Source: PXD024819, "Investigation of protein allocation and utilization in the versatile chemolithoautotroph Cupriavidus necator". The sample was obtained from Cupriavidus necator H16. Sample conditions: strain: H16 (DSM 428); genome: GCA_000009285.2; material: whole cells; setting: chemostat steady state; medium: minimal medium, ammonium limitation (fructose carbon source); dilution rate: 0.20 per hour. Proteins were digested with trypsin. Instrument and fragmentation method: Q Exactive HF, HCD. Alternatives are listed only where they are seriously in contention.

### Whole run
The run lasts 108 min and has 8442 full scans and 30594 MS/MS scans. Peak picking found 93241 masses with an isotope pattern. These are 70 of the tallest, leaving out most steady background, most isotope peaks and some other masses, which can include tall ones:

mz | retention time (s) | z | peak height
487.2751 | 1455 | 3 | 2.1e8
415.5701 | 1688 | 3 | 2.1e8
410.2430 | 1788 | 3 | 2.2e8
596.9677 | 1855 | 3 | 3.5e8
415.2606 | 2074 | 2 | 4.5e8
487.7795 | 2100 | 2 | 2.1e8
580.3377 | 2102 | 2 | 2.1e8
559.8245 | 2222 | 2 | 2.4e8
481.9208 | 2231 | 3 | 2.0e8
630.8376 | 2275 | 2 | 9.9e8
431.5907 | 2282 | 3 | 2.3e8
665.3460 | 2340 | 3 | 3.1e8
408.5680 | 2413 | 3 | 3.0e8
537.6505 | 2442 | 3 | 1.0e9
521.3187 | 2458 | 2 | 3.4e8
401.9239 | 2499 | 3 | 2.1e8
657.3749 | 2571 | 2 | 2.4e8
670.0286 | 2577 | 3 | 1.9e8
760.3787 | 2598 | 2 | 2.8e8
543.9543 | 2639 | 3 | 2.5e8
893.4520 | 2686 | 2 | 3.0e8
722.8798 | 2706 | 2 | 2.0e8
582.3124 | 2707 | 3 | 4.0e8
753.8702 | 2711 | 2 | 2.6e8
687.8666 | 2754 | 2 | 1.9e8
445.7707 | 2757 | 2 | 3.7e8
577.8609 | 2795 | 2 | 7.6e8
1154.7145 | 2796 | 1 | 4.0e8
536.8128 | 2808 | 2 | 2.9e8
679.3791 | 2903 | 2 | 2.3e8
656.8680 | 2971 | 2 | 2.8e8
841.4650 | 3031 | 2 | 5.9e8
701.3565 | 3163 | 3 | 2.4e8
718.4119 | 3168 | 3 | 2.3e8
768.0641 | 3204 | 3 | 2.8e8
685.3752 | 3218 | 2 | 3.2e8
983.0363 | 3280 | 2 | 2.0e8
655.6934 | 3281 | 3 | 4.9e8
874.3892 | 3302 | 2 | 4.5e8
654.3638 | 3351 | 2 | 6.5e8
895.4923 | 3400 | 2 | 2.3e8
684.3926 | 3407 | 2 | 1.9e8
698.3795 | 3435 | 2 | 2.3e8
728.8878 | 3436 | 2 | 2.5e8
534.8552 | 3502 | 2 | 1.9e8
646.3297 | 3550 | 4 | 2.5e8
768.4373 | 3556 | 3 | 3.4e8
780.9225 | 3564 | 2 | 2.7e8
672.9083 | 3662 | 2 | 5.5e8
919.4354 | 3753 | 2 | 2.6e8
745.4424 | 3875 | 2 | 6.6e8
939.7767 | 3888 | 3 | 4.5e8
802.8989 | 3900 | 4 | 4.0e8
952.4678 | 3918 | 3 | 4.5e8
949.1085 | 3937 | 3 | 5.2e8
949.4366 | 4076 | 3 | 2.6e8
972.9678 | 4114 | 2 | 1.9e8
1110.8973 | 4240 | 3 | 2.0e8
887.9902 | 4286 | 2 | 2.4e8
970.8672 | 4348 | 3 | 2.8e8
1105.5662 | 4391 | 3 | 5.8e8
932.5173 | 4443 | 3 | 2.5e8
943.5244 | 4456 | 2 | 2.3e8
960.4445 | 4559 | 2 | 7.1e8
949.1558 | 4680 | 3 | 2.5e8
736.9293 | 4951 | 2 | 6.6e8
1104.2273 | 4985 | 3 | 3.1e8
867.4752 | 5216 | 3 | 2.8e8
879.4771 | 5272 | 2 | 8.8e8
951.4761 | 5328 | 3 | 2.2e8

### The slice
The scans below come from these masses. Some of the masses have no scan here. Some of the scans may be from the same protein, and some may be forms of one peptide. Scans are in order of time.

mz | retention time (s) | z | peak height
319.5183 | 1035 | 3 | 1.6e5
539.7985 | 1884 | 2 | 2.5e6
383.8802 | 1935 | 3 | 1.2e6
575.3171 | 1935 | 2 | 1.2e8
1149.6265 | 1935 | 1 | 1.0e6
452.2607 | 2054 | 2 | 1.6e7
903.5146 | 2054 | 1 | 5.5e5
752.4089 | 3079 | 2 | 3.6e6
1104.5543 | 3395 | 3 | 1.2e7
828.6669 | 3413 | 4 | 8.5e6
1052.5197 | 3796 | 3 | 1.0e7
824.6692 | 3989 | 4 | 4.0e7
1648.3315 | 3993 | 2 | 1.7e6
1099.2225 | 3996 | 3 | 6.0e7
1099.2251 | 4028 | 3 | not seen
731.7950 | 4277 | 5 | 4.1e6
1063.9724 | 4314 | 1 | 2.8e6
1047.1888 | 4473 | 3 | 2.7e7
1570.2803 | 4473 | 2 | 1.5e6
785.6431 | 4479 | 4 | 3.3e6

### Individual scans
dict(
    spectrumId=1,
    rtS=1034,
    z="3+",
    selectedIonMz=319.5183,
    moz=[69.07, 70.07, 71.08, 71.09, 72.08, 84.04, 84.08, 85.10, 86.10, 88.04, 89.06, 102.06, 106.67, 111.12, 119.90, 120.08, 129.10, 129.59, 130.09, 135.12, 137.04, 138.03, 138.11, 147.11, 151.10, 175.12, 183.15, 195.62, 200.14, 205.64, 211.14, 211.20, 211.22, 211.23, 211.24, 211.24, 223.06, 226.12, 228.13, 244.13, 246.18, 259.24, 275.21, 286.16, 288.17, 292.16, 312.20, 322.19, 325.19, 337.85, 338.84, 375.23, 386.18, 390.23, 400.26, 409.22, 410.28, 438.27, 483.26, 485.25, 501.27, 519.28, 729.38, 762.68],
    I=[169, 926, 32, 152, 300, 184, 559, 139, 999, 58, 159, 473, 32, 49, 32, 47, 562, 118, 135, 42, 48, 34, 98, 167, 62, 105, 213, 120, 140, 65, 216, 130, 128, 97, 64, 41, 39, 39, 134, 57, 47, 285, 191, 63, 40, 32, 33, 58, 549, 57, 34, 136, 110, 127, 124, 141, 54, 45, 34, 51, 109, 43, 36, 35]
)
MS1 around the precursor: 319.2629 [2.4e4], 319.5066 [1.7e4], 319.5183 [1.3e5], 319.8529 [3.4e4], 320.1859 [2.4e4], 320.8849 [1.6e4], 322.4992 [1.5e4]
Proposed peptide: PLNIEDKK, 99%
From: Large ribosomal subunit protein uL10 (rplJ, Q0K604)
Fragment matches:
- 147.11: y1
- 275.21: y2
- 138.11: y2(2+)
- 390.23: y3
- 195.62: y3(2+)
- 519.28: y4
- 211.14: b2
- 325.19: b3
- 438.27: b4
- 129.10: y1-H2O
- 130.09: y1-NH3
- 129.59: y2-NH3(2+)
- 501.27: y4-H2O
- 729.38: y6-NH3
- 183.15: a2
- 410.28: a4
- 200.14: internal LN-CO
- 228.13: internal LN
- 244.13: internal DK
- 70.07: P immonium
- 84.04: E-H2O immonium
- 84.08: K-NH3 immonium
- 86.10: L/I immonium
- 88.04: D immonium
- 102.06: E immonium

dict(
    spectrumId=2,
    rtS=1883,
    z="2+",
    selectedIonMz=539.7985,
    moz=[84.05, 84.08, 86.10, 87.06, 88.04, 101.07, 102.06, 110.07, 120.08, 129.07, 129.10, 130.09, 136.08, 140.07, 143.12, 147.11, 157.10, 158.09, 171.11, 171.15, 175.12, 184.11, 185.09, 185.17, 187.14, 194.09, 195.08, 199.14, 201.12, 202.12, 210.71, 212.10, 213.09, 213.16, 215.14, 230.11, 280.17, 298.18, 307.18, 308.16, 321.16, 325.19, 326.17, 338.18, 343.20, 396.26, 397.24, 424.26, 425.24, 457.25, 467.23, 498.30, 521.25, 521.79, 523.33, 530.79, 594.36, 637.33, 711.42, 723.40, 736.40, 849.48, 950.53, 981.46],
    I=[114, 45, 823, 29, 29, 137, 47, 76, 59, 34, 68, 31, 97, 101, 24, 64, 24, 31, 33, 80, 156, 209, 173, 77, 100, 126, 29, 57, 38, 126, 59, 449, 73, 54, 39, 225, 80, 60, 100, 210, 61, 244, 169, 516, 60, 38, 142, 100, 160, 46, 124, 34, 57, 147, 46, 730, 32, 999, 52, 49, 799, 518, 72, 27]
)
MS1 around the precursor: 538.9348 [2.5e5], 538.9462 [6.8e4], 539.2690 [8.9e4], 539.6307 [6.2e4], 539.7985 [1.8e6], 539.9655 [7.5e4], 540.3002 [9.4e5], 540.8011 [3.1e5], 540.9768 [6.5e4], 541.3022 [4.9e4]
Proposed peptide: QTIVVAEYR, 99%
From: Large ribosomal subunit protein uL10 (rplJ, Q0K604)
Fragment matches:
- 175.12: y1
- 338.18: y2
- 467.23: y3
- 637.33: y5
- 736.40: y6
- 849.48: y7
- 950.53: y8
- 230.11: b2
- 343.20: b3
- 158.09: y1-NH3
- 321.16: y2-NH3
- 212.10: b2-H2O
- 213.09: b2-NH3
- 325.19: b3-H2O
- 326.17: b3-NH3
- 424.26: b4-H2O
- 523.33: b5-H2O
- 594.36: b6-H2O
- 723.40: b7-H2O
- 101.07: a1
- 202.12: a2
- 530.79: parent-H2O(2+)
- 143.12: internal VA-CO
- 171.11: internal VA
- 171.15: internal VV-CO
- 185.17: internal IV-CO
- 187.14: internal TI-CO
- 199.14: internal VV
- 213.16: internal IV
- 215.14: internal TI
- 84.05: E-H2O immonium
- 86.10: L/I immonium
- 102.06: E immonium
- 136.08: Y immonium

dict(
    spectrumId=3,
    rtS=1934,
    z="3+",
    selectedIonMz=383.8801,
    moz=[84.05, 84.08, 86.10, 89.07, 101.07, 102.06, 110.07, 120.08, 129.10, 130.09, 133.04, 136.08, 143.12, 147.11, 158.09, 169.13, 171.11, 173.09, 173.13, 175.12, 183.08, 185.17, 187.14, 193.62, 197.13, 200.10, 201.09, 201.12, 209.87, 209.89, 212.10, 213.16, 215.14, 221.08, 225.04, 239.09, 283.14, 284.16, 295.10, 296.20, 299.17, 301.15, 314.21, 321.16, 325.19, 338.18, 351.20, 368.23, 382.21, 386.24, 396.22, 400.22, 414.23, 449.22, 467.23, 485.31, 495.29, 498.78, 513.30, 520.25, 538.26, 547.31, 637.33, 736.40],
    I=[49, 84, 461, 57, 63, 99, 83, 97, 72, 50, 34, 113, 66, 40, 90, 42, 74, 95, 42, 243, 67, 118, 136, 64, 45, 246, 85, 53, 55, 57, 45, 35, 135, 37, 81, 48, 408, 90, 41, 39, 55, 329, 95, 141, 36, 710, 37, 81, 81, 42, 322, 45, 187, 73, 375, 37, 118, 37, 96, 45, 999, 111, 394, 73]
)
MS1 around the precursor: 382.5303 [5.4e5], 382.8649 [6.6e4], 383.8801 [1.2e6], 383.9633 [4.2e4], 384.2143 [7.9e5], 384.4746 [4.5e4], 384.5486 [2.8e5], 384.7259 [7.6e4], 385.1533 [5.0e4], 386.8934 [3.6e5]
Compared with scan 2, the neutral mass is about 71.04 Da heavier. Shared peaks include that scan's y1, y2, y3, y5 and y6. Shifted by that mass: scan 2's b2 to 301.15 (b3 here), b3 to 414.23 (b4 here).
Proposed peptide: AQTIVVAEYR, 99%
From: Large ribosomal subunit protein uL10 (rplJ, Q0K604)
Fragment matches:
- 175.12: y1
- 338.18: y2
- 467.23: y3
- 538.26: y4
- 637.33: y5
- 736.40: y6
- 200.10: b2
- 301.15: b3
- 414.23: b4
- 513.30: b5
- 158.09: y1-NH3
- 321.16: y2-NH3
- 449.22: y3-H2O
- 520.25: y4-H2O
- 183.08: b2-NH3
- 283.14: b3-H2O
- 396.22: b4-H2O
- 495.29: b5-H2O
- 386.24: a4
- 485.31: a5
- 143.12: internal VA-CO
- 171.11: internal VA
- 173.09: internal AE-CO
- 185.17: internal IV-CO
- 187.14: internal TI-CO
- 197.13: internal TI-H2O
- 201.09: internal AE
- 213.16: internal IV
- 215.14: internal TI
- 296.20: internal TIV-H2O
- 314.21: internal TIV
- 84.05: E-H2O immonium
- 86.10: L/I immonium
- 101.07: Q immonium
- 102.06: E immonium
- 136.08: Y immonium

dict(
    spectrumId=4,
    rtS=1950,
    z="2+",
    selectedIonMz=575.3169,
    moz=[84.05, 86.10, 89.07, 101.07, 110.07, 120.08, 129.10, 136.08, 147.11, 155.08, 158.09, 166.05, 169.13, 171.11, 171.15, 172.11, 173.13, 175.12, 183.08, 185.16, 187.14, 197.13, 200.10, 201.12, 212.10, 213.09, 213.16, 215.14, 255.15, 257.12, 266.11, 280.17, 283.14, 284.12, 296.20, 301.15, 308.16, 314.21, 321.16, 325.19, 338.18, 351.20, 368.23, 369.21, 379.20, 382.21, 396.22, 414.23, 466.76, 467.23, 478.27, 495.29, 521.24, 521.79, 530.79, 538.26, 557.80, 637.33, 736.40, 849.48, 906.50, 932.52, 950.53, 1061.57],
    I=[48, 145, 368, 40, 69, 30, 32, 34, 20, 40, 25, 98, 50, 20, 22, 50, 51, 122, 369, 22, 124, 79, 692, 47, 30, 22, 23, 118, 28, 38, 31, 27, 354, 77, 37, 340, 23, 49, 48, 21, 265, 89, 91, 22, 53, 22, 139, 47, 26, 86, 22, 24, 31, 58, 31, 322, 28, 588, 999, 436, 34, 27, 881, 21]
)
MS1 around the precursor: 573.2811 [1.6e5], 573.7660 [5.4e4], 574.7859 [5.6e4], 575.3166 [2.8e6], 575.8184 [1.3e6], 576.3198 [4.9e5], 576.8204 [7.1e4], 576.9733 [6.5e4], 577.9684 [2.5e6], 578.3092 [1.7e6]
The same neutral mass as scan 3, in a different charge state and at about the same time. The peaks in common include that scan's b3, b4, y1, y2, y3, y4, y5 and y6.
Proposed peptide: AQTIVVAEYR, 99%
From: Large ribosomal subunit protein uL10 (rplJ, Q0K604)
Fragment matches:
- 175.12: y1
- 338.18: y2
- 467.23: y3
- 538.26: y4
- 637.33: y5
- 736.40: y6
- 849.48: y7
- 950.53: y8
- 200.10: b2
- 301.15: b3
- 414.23: b4
- 158.09: y1-NH3
- 321.16: y2-NH3
- 521.24: y4-NH3
- 932.52: y8-H2O
- 466.76: y8-H2O(2+)
- 1061.57: y9-NH3
- 530.79: y9-H2O(2+)
- 183.08: b2-NH3
- 283.14: b3-H2O
- 284.12: b3-NH3
- 396.22: b4-H2O
- 495.29: b5-H2O
- 172.11: a2
- 171.11: internal VA
- 185.16: internal IV-CO
- 187.14: internal TI-CO
- 197.13: internal TI-H2O
- 213.16: internal IV
- 215.14: internal TI
- 296.20: internal TIV-H2O
- 314.21: internal TIV
- 84.05: E-H2O immonium
- 86.10: L/I immonium
- 101.07: Q immonium
- 136.08: Y immonium

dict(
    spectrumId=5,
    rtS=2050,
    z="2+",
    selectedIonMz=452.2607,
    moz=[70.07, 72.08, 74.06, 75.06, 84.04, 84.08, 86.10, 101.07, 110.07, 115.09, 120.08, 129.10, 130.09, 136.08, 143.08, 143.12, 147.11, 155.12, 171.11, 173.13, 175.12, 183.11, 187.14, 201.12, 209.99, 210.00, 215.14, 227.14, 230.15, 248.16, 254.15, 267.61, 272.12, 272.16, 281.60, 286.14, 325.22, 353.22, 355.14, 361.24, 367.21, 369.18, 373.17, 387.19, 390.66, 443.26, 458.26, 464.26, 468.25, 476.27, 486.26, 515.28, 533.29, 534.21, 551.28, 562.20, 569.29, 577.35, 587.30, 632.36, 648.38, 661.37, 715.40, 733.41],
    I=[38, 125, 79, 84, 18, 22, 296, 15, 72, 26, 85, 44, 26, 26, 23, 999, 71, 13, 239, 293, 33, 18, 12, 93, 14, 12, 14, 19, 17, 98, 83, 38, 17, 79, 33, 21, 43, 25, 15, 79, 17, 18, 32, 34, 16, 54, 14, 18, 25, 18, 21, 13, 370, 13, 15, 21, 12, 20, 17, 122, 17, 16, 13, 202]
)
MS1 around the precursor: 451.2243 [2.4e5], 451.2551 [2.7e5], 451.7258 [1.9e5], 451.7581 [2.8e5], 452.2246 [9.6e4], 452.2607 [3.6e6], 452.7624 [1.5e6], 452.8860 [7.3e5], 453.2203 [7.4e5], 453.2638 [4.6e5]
Proposed peptide: GITVGDLTK, 99%
From: Large ribosomal subunit protein uL10 (rplJ, Q0K604)
Fragment matches:
- 147.11: y1
- 248.16: y2
- 361.24: y3
- 476.27: y4
- 533.29: y5
- 632.36: y6
- 733.41: y7
- 367.21: y7(2+)
- 171.11: b2
- 272.16: b3
- 129.10: y1-H2O
- 130.09: y1-NH3
- 230.15: y2-H2O
- 458.26: y4-H2O
- 515.28: y5-H2O
- 715.40: y7-H2O
- 254.15: b3-H2O
- 353.22: b4-H2O
- 143.12: a2
- 443.26: parent-H2O(2+)
- 173.13: internal TV-CO
- 183.11: internal TV-H2O
- 187.14: internal IT-CO
- 201.12: internal TV
- 215.14: internal IT
- 272.12: internal VGD
- 286.14: internal GDL
- 373.17: internal TVGD
- 387.19: internal GDLT
- 72.08: V immonium
- 74.06: T immonium
- 84.08: K-NH3 immonium
- 86.10: L/I immonium
Apparently also in the isolation window: HDDGHFALAFAR, charge 3, m/z 452.89; its peaks: y1 175.12, y4 464.26, b5 562.20, y5 577.35, y6 648.38

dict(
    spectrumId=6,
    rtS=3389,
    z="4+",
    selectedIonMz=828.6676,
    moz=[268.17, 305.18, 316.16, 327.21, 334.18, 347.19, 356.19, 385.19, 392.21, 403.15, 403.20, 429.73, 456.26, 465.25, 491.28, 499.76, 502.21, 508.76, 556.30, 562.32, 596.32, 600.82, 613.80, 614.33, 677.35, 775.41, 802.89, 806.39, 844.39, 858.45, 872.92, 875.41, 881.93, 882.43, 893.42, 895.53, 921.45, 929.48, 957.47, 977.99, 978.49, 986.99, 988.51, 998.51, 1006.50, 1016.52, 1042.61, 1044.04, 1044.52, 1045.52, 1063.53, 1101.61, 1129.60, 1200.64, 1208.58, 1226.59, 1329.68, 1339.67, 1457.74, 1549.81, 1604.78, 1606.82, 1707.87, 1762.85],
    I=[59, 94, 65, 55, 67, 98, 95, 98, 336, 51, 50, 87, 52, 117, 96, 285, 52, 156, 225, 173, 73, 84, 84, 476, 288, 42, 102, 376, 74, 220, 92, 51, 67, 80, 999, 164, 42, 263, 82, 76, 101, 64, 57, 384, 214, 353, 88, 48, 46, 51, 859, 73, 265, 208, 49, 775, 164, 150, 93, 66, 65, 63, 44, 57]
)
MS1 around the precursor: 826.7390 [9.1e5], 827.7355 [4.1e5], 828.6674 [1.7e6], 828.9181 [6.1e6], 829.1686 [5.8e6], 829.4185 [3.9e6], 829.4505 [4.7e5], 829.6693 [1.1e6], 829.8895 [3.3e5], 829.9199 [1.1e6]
Proposed peptide: RAVEGTPFASLAEQM[Oxidation]TGPLIYGISEDAVSSAK, 99%
From: Large ribosomal subunit protein uL10 (rplJ, Q0K604)
Fragment matches:
- 305.18: y3
- 392.21: y4
- 491.28: y5
- 562.32: y6
- 677.35: y7
- 806.39: y8
- 893.42: y9
- 1006.50: y10
- 1063.53: y11
- 1226.59: y12
- 613.80: y12(2+)
- 1339.67: y13
- 1549.81: y15
- 775.41: y15(2+)
- 1606.82: y16
- 1707.87: y17
- 327.21: b3
- 456.26: b4
- 614.33: b6
- 356.19: b7(2+)
- 858.45: b8
- 429.73: b8(2+)
- 929.48: b9
- 465.25: b9(2+)
- 1016.52: b10
- 508.76: b10(2+)
- 1129.60: b11
- 1200.64: b12
- 600.82: b12(2+)
- 1329.68: b13
- 1457.74: b14
- 1604.78: b15
- 802.89: b15(2+)
- 1762.85: b17
- 881.93: b17(2+)
- 986.99: b19(2+)
- 875.41: y9-H2O
- 1045.52: y11-H2O
- 1208.58: y12-H2O
- 596.32: b6-H2O
- 347.19: b7-H2O(2+)
- 998.51: b10-H2O
- 499.76: b10-H2O(2+)
- 556.30: b11-H2O(2+)
- 872.92: b17-H2O(2+)
- 921.45: b18-H2O(2+)
- 977.99: b19-H2O(2+)
- 1101.61: a11
- 268.17: internal GPL
- 316.16: internal PFA
- 334.18: internal IYG
- 403.15: internal SEDA
- 403.20: internal GTPF
- 882.43: b17(2+) isotope
- 978.49: b19-H2O(2+) isotope

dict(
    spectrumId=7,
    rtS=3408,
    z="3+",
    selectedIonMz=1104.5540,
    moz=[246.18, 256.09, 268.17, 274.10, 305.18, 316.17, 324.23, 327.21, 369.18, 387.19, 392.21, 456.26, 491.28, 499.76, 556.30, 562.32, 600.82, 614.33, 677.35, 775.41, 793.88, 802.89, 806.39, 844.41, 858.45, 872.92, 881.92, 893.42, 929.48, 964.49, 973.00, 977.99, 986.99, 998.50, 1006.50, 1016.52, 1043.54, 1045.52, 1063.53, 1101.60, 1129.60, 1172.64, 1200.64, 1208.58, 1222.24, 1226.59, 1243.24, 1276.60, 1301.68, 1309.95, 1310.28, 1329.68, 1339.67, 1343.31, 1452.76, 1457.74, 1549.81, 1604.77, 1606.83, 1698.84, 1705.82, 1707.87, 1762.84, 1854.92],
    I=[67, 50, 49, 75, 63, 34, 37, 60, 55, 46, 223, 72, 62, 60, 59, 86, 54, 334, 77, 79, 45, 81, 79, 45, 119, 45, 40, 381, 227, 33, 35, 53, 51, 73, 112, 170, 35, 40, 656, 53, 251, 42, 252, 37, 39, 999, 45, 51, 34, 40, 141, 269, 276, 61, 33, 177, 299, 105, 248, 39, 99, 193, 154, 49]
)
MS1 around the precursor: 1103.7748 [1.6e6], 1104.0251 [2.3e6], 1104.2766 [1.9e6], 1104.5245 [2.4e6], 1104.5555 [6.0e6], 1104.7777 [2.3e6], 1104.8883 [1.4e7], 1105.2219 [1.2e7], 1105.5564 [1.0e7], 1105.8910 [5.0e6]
The same neutral mass as scan 6, at another charge and at about the same time. The peaks in common include that scan's y10, y11, y12, y13, y15, y15(2+), y16 and y17.
Proposed peptide: RAVEGTPFASLAEQM[Oxidation]TGPLIYGISEDAVSSAK, 99%
From: Large ribosomal subunit protein uL10 (rplJ, Q0K604)
Fragment matches:
- 305.18: y3
- 392.21: y4
- 491.28: y5
- 562.32: y6
- 677.35: y7
- 806.39: y8
- 893.42: y9
- 1006.50: y10
- 1063.53: y11
- 1226.59: y12
- 1339.67: y13
- 1452.76: y14
- 1549.81: y15
- 775.41: y15(2+)
- 1606.83: y16
- 1707.87: y17
- 1854.92: y18
- 327.21: b3
- 456.26: b4
- 614.33: b6
- 858.45: b8
- 929.48: b9
- 1016.52: b10
- 1129.60: b11
- 1200.64: b12
- 600.82: b12(2+)
- 1329.68: b13
- 1457.74: b14
- 1604.77: b15
- 802.89: b15(2+)
- 1705.82: b16
- 1762.84: b17
- 881.92: b17(2+)
- 986.99: b19(2+)
- 1043.54: b20(2+)
- 1045.52: y11-H2O
- 1208.58: y12-H2O
- 998.50: b10-H2O
- 499.76: b10-H2O(2+)
- 556.30: b11-H2O(2+)
- 793.88: b15-H2O(2+)
- 844.41: b16-H2O(2+)
- 1698.84: b17-CH4SO
- 872.92: b17-H2O(2+)
- 977.99: b19-H2O(2+)
- 1101.60: a11
- 1172.64: a12
- 1301.68: a13
- 268.17: internal GPL
- 316.17: internal PFA
- 324.23: internal PLI
- 387.19: internal VEGT

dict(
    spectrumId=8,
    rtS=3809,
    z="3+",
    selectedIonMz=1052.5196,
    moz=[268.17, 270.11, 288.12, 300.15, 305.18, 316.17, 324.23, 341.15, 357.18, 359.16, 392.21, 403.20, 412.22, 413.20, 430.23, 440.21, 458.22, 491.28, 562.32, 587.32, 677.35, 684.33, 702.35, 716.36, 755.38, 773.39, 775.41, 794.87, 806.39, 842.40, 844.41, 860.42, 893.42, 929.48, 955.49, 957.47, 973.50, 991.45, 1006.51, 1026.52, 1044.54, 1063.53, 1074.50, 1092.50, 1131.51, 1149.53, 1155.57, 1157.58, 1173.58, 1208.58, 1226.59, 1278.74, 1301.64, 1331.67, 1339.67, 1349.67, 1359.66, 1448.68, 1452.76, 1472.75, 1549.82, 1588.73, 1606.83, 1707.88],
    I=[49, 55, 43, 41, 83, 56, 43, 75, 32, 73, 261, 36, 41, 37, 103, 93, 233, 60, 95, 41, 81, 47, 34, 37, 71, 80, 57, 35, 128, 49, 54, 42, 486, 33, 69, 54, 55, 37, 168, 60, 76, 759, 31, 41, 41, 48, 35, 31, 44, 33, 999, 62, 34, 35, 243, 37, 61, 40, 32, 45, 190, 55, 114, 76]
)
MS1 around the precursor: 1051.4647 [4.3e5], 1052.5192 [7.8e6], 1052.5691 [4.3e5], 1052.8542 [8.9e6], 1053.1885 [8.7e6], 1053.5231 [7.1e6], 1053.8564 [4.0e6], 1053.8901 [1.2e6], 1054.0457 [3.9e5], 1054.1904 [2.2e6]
Compared with scan 7, this peptide measures about 156.10 Da lighter. Recurring here: that scan's y11, y12, y13, y14, y15, y15(2+), y16 and y17. Moved by the same mass: that scan's b4 to 300.15 (b3 here), b6 to 458.22 (b5 here), b8 to 702.35 (b7 here), b9 to 773.39 (b8 here), b10 to 860.42 (b9 here).
Proposed peptide: AVEGTPFASLAEQM[Oxidation]TGPLIYGISEDAVSSAK, 99%
From: Large ribosomal subunit protein uL10 (rplJ, Q0K604)
Fragment matches:
- 305.18: y3
- 392.21: y4
- 491.28: y5
- 562.32: y6
- 677.35: y7
- 806.39: y8
- 893.42: y9
- 1006.51: y10
- 1063.53: y11
- 1226.59: y12
- 1339.67: y13
- 1452.76: y14
- 1549.82: y15
- 775.41: y15(2+)
- 1606.83: y16
- 1707.88: y17
- 1349.67: y26(2+)
- 300.15: b3
- 357.18: b4
- 458.22: b5
- 702.35: b7
- 773.39: b8
- 860.42: b9
- 973.50: b10
- 1044.54: b11
- 1173.58: b12
- 1301.64: b13
- 1448.68: b14
- 1208.58: y12-H2O
- 440.21: b5-H2O
- 684.33: b7-H2O
- 755.38: b8-H2O
- 842.40: b9-H2O
- 955.49: b10-H2O
- 1026.52: b11-H2O
- 1155.57: b12-H2O
- 1588.73: b16-H2O
- 430.23: a5
- 268.17: internal GPL
- 270.11: internal EGT-H2O
- 288.12: internal EGT
- 316.17: internal PFA
- 324.23: internal PLI
- 403.20: internal GTPF
- 587.32: internal PFASLA

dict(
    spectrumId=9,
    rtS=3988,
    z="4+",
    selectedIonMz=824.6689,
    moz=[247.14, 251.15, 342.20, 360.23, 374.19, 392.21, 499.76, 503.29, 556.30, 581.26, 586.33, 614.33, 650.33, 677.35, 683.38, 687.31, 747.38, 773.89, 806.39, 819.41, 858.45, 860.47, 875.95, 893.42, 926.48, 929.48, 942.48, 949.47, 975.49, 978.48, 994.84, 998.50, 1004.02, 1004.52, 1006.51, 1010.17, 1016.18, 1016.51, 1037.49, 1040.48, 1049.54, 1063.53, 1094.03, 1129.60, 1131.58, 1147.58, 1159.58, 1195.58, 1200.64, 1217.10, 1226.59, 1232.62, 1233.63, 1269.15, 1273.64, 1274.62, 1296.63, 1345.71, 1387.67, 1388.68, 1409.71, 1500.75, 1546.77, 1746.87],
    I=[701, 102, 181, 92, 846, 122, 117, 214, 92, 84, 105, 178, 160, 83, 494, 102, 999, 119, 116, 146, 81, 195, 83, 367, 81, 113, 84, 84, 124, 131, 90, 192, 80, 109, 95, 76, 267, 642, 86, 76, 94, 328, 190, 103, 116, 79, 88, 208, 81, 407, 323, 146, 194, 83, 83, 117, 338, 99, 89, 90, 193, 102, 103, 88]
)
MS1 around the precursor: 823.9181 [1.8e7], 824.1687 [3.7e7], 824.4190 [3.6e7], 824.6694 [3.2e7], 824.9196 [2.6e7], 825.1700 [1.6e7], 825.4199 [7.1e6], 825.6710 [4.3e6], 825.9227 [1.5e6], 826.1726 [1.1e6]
Against scan 7, this peptide measures about 15.99 Da lighter. The peaks in common include that scan's b12, y4, y7, y8, y9, y10, y11 and y12.
Proposed peptide: RAVEGTPFASLAEQMTGPLIYGISEDAVSSAK, 90%
From: Large ribosomal subunit protein uL10 (rplJ, Q0K604)
Fragment matches:
- 392.21: y4
- 677.35: y7
- 806.39: y8
- 893.42: y9
- 1006.51: y10
- 1063.53: y11
- 1226.59: y12
- 614.33: b6
- 858.45: b8
- 929.48: b9
- 1016.51: b10
- 1129.60: b11
- 1200.64: b12
- 1131.58: y22-H2O(2+)
- 998.50: b10-H2O
- 499.76: b10-H2O(2+)
- 556.30: b11-H2O(2+)
- 586.33: a6

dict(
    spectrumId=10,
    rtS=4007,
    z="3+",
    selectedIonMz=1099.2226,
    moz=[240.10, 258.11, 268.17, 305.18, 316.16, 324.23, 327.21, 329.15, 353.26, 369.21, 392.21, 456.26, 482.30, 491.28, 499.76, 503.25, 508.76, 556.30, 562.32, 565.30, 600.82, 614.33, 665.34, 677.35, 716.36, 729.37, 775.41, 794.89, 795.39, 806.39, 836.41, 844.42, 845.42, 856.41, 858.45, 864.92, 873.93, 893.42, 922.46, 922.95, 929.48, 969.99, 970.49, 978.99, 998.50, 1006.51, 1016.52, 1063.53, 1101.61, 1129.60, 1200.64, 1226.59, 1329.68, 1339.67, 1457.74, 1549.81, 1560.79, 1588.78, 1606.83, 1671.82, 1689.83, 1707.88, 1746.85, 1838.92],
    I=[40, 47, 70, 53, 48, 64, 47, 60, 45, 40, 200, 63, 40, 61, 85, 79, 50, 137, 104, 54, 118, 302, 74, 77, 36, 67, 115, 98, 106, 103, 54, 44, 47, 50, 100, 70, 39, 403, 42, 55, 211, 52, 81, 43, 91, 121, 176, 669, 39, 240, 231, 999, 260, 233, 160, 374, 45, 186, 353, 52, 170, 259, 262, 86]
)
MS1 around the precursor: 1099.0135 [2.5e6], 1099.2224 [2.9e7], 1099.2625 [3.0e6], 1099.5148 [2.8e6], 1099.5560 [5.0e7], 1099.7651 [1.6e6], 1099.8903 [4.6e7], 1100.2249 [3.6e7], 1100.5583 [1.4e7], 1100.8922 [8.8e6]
Same neutral mass as scan 9, at another charge and at about the same time. The peaks in common include that scan's b12, y4, y7, y8, y9, y10, y11 and y12.
Proposed peptide: RAVEGTPFASLAEQMTGPLIYGISEDAVSSAK, 99%
From: Large ribosomal subunit protein uL10 (rplJ, Q0K604)
Fragment matches:
- 305.18: y3
- 392.21: y4
- 491.28: y5
- 562.32: y6
- 677.35: y7
- 806.39: y8
- 893.42: y9
- 1006.51: y10
- 1063.53: y11
- 1226.59: y12
- 1339.67: y13
- 1549.81: y15
- 775.41: y15(2+)
- 1606.83: y16
- 1707.88: y17
- 1838.92: y18
- 327.21: b3
- 456.26: b4
- 614.33: b6
- 858.45: b8
- 929.48: b9
- 1016.52: b10
- 508.76: b10(2+)
- 1129.60: b11
- 565.30: b11(2+)
- 1200.64: b12
- 600.82: b12(2+)
- 1329.68: b13
- 665.34: b13(2+)
- 1457.74: b14
- 729.37: b14(2+)
- 1588.78: b15
- 794.89: b15(2+)
- 1689.83: b16
- 845.42: b16(2+)
- 1746.85: b17
- 873.93: b17(2+)
- 922.46: b18(2+)
- 978.99: b19(2+)
- 998.50: b10-H2O
- 499.76: b10-H2O(2+)
- 556.30: b11-H2O(2+)
- 1671.82: b16-H2O
- 836.41: b16-H2O(2+)
- 864.92: b17-H2O(2+)
- 969.99: b19-H2O(2+)
- 970.49: b19-NH3(2+)
- 1101.61: a11
- 1560.79: a15
- 240.10: internal EQ-H2O
- 258.11: internal EQ
- 268.17: internal GPL
- 316.16: internal PFA
- 324.23: internal PLI
- 329.15: internal AEQ
- 369.21: internal TGPL
- 795.39: b15(2+) isotope
- 922.95: b18(2+) isotope

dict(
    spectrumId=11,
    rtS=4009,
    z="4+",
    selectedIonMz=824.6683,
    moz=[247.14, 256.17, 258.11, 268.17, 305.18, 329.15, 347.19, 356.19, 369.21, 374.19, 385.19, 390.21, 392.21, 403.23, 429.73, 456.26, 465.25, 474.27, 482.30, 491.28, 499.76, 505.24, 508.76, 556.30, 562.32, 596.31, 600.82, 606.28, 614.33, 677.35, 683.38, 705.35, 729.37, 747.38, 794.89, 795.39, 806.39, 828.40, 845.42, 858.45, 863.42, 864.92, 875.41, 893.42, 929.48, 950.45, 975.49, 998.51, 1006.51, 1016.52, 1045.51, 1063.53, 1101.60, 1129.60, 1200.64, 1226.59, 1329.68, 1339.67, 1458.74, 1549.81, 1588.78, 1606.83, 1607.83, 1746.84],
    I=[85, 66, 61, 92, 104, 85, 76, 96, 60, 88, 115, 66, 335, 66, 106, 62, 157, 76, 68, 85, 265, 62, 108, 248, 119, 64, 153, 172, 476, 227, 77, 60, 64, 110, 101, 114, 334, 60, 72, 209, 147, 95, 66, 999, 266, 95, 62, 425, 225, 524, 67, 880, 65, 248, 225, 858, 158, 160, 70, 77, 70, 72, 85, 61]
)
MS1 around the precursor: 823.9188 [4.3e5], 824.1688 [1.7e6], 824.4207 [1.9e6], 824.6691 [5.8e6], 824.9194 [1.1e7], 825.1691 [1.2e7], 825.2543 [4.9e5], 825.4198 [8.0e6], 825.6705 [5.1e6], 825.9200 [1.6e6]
The same neutral mass as scan 10, at another charge and at about the same time. Recurring here: that scan's y8, y9, y10, y11, y12, y13, y15 and y16.
Proposed peptide: RAVEGTPFASLAEQMTGPLIYGISEDAVSSAK, 99%
From: Large ribosomal subunit protein uL10 (rplJ, Q0K604)
Fragment matches:
- 305.18: y3
- 392.21: y4
- 491.28: y5
- 562.32: y6
- 677.35: y7
- 806.39: y8
- 893.42: y9
- 1006.51: y10
- 1063.53: y11
- 1226.59: y12
- 1339.67: y13
- 1549.81: y15
- 1606.83: y16
- 456.26: b4
- 614.33: b6
- 356.19: b7(2+)
- 858.45: b8
- 429.73: b8(2+)
- 929.48: b9
- 465.25: b9(2+)
- 1016.52: b10
- 508.76: b10(2+)
- 1129.60: b11
- 1200.64: b12
- 600.82: b12(2+)
- 1329.68: b13
- 729.37: b14(2+)
- 1588.78: b15
- 794.89: b15(2+)
- 845.42: b16(2+)
- 1746.84: b17
- 875.41: y9-H2O
- 1045.51: y11-H2O
- 975.49: y19-NH3(2+)
- 596.31: b6-H2O
- 347.19: b7-H2O(2+)
- 998.51: b10-H2O
- 499.76: b10-H2O(2+)
- 556.30: b11-H2O(2+)
- 864.92: b17-H2O(2+)
- 1101.60: a11
- 258.11: internal EQ
- 268.17: internal GPL
- 329.15: internal AEQ
- 369.21: internal TGPL
- 795.39: b15(2+) isotope
- 1607.83: y16 isotope

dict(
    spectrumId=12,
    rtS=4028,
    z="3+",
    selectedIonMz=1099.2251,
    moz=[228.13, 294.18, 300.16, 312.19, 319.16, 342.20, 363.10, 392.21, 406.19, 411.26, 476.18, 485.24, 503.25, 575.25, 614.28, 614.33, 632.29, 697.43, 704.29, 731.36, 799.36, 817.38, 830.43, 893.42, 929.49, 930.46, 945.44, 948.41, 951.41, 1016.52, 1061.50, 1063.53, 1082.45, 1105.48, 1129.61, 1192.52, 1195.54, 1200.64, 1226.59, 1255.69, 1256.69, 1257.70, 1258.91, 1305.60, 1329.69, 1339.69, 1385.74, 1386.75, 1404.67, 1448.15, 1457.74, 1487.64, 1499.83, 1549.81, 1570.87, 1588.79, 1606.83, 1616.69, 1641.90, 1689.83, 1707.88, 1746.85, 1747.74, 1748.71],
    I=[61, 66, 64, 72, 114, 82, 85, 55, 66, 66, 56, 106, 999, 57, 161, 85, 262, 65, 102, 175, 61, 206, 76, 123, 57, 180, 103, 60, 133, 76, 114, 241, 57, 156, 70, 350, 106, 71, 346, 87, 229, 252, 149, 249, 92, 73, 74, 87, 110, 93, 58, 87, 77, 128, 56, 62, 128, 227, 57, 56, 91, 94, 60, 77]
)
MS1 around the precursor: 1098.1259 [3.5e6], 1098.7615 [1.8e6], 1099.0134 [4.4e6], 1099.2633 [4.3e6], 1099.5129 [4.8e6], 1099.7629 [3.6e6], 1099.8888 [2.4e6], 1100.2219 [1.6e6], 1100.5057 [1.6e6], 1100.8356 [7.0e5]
The same neutral mass as scan 9, at another charge. The peaks in common include scan 9's b9, b10, b11, b12, y4, y9, y11 and y12.
Proposed peptide: RAVEGTPFASLAEQMTGPLIYGISEDAVSSAK, 90%
From: Large ribosomal subunit protein uL10 (rplJ, Q0K604)
Fragment matches:
- 392.21: y4
- 893.42: y9
- 1063.53: y11
- 1226.59: y12
- 1339.69: y13
- 1549.81: y15
- 1606.83: y16
- 1707.88: y17
- 614.33: b6
- 929.49: b9
- 1016.52: b10
- 1129.61: b11
- 1200.64: b12
- 1329.69: b13
- 1457.74: b14
- 1588.79: b15
- 1689.83: b16
- 1746.85: b17
- 300.16: internal AVE

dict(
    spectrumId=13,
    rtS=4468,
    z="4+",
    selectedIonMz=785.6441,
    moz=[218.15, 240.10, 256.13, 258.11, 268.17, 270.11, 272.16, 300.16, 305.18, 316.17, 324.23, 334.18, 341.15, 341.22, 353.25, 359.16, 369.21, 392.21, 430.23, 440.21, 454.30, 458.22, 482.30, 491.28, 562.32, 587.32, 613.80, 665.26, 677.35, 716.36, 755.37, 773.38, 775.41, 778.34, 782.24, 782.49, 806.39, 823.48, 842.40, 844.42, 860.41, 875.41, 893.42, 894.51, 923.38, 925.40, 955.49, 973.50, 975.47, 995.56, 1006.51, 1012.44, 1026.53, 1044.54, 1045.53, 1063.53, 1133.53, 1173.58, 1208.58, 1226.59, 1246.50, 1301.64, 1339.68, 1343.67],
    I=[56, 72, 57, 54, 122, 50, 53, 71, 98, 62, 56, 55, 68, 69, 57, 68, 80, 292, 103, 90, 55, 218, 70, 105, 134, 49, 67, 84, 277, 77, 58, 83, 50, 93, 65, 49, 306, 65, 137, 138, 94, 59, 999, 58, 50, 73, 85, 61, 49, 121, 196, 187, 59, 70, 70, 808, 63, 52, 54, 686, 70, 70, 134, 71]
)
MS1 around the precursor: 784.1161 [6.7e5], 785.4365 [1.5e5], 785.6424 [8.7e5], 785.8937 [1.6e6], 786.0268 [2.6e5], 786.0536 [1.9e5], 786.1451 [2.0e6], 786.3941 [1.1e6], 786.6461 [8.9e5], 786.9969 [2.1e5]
Compared with scan 8, the neutral mass is about 15.99 Da lighter. Recurring here: that scan's y7, y8, y9, y10, y11, y12, y13 and y15(2+).
Proposed peptide: AVEGTPFASLAEQMTGPLIYGISEDAVSSAK, 99%
From: Large ribosomal subunit protein uL10 (rplJ, Q0K604)
Fragment matches:
- 218.15: y2
- 305.18: y3
- 392.21: y4
- 491.28: y5
- 562.32: y6
- 677.35: y7
- 806.39: y8
- 893.42: y9
- 1006.51: y10
- 1063.53: y11
- 1226.59: y12
- 613.80: y12(2+)
- 1339.68: y13
- 775.41: y15(2+)
- 300.16: b3
- 458.22: b5
- 773.38: b8
- 860.41: b9
- 973.50: b10
- 1044.54: b11
- 1173.58: b12
- 1301.64: b13
- 875.41: y9-H2O
- 1208.58: y12-H2O
- 975.47: y19-NH3(2+)
- 440.21: b5-H2O
- 755.37: b8-H2O
- 842.40: b9-H2O
- 955.49: b10-H2O
- 1026.53: b11-H2O
- 272.16: a3
- 430.23: a5
- 240.10: internal EQ-H2O
- 256.13: internal GTP
- 258.11: internal EQ
- 268.17: internal GPL
- 316.17: internal PFA
- 324.23: internal PLI
- 334.18: internal IYG
- 369.21: internal TGPL
- 587.32: internal PFASLA

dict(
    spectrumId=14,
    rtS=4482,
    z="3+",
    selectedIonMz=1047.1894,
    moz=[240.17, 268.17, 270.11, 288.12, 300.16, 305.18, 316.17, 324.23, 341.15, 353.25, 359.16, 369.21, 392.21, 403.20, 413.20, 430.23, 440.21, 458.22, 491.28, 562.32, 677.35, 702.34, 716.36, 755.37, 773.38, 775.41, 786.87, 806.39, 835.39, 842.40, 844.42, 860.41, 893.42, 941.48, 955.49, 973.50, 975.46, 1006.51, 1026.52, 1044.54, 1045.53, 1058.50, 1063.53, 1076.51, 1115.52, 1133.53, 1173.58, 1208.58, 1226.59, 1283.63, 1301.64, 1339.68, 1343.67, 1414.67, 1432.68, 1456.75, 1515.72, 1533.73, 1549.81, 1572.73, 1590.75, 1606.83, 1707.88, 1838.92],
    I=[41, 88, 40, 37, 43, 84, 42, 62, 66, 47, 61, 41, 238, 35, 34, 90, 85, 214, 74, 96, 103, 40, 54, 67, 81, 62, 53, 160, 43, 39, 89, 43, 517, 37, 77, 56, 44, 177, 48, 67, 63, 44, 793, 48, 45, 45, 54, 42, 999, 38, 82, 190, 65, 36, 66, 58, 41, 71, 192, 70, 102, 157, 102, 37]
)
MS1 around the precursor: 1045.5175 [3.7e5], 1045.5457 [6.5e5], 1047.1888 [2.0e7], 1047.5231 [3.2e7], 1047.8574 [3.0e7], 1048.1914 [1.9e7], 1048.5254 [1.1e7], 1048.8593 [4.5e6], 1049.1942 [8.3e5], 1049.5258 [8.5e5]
Same neutral mass as scan 13, at another charge and at about the same time. The peaks in common include that scan's y7, y8, y9, y10, y11, y12, y13 and y15(2+).
Proposed peptide: AVEGTPFASLAEQMTGPLIYGISEDAVSSAK, 99%
From: Large ribosomal subunit protein uL10 (rplJ, Q0K604)
Fragment matches:
- 305.18: y3
- 392.21: y4
- 491.28: y5
- 562.32: y6
- 677.35: y7
- 806.39: y8
- 893.42: y9
- 1006.51: y10
- 1063.53: y11
- 1226.59: y12
- 1339.68: y13
- 1549.81: y15
- 775.41: y15(2+)
- 1606.83: y16
- 1707.88: y17
- 1838.92: y18
- 300.16: b3
- 458.22: b5
- 702.34: b7
- 773.38: b8
- 860.41: b9
- 973.50: b10
- 1044.54: b11
- 1173.58: b12
- 1301.64: b13
- 1432.68: b14
- 1533.73: b15
- 1590.75: b16
- 1208.58: y12-H2O
- 440.21: b5-H2O
- 755.37: b8-H2O
- 842.40: b9-H2O
- 955.49: b10-H2O
- 1026.52: b11-H2O
- 1283.63: b13-H2O
- 1414.67: b14-H2O
- 1515.72: b15-H2O
- 1572.73: b16-H2O
- 430.23: a5
- 268.17: internal GPL
- 270.11: internal EGT-H2O
- 288.12: internal EGT
- 316.17: internal PFA
- 324.23: internal PLI
- 369.21: internal TGPL
- 403.20: internal GTPF

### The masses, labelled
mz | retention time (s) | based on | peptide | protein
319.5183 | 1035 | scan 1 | PLNIEDKK | rplJ
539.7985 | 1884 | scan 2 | QTIVVAEYR | rplJ
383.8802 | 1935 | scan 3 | AQTIVVAEYR | rplJ
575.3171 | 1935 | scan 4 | AQTIVVAEYR | rplJ
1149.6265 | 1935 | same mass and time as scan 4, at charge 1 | AQTIVVAEYR | rplJ
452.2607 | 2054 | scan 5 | GITVGDLTK | rplJ
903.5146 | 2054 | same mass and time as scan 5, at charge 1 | GITVGDLTK | rplJ
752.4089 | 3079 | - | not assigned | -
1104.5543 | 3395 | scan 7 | RAVEGTPFASLAEQM[Oxidation]TGPLIYGISEDAVSSAK | rplJ
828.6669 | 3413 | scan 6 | RAVEGTPFASLAEQM[Oxidation]TGPLIYGISEDAVSSAK | rplJ
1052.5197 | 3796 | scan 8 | AVEGTPFASLAEQM[Oxidation]TGPLIYGISEDAVSSAK | rplJ
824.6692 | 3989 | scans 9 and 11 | RAVEGTPFASLAEQMTGPLIYGISEDAVSSAK | rplJ
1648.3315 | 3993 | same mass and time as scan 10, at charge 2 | RAVEGTPFASLAEQMTGPLIYGISEDAVSSAK | rplJ
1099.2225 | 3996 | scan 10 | RAVEGTPFASLAEQMTGPLIYGISEDAVSSAK | rplJ
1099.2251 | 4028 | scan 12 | RAVEGTPFASLAEQMTGPLIYGISEDAVSSAK | rplJ
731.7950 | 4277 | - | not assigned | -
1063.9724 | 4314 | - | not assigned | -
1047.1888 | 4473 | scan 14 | AVEGTPFASLAEQMTGPLIYGISEDAVSSAK | rplJ
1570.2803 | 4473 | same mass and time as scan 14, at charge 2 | AVEGTPFASLAEQMTGPLIYGISEDAVSSAK | rplJ
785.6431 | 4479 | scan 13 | AVEGTPFASLAEQMTGPLIYGISEDAVSSAK | rplJ

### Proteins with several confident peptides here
- Scans 1, 2, 3, 4, 5, 6, 7, 8, 9, 10, 11, 12, 13 and 14: 6 peptides of Large ribosomal subunit protein uL10 (rplJ, Q0K604). These scans cover residues 2-9, 22-40 and 62-93 of its 173 residues.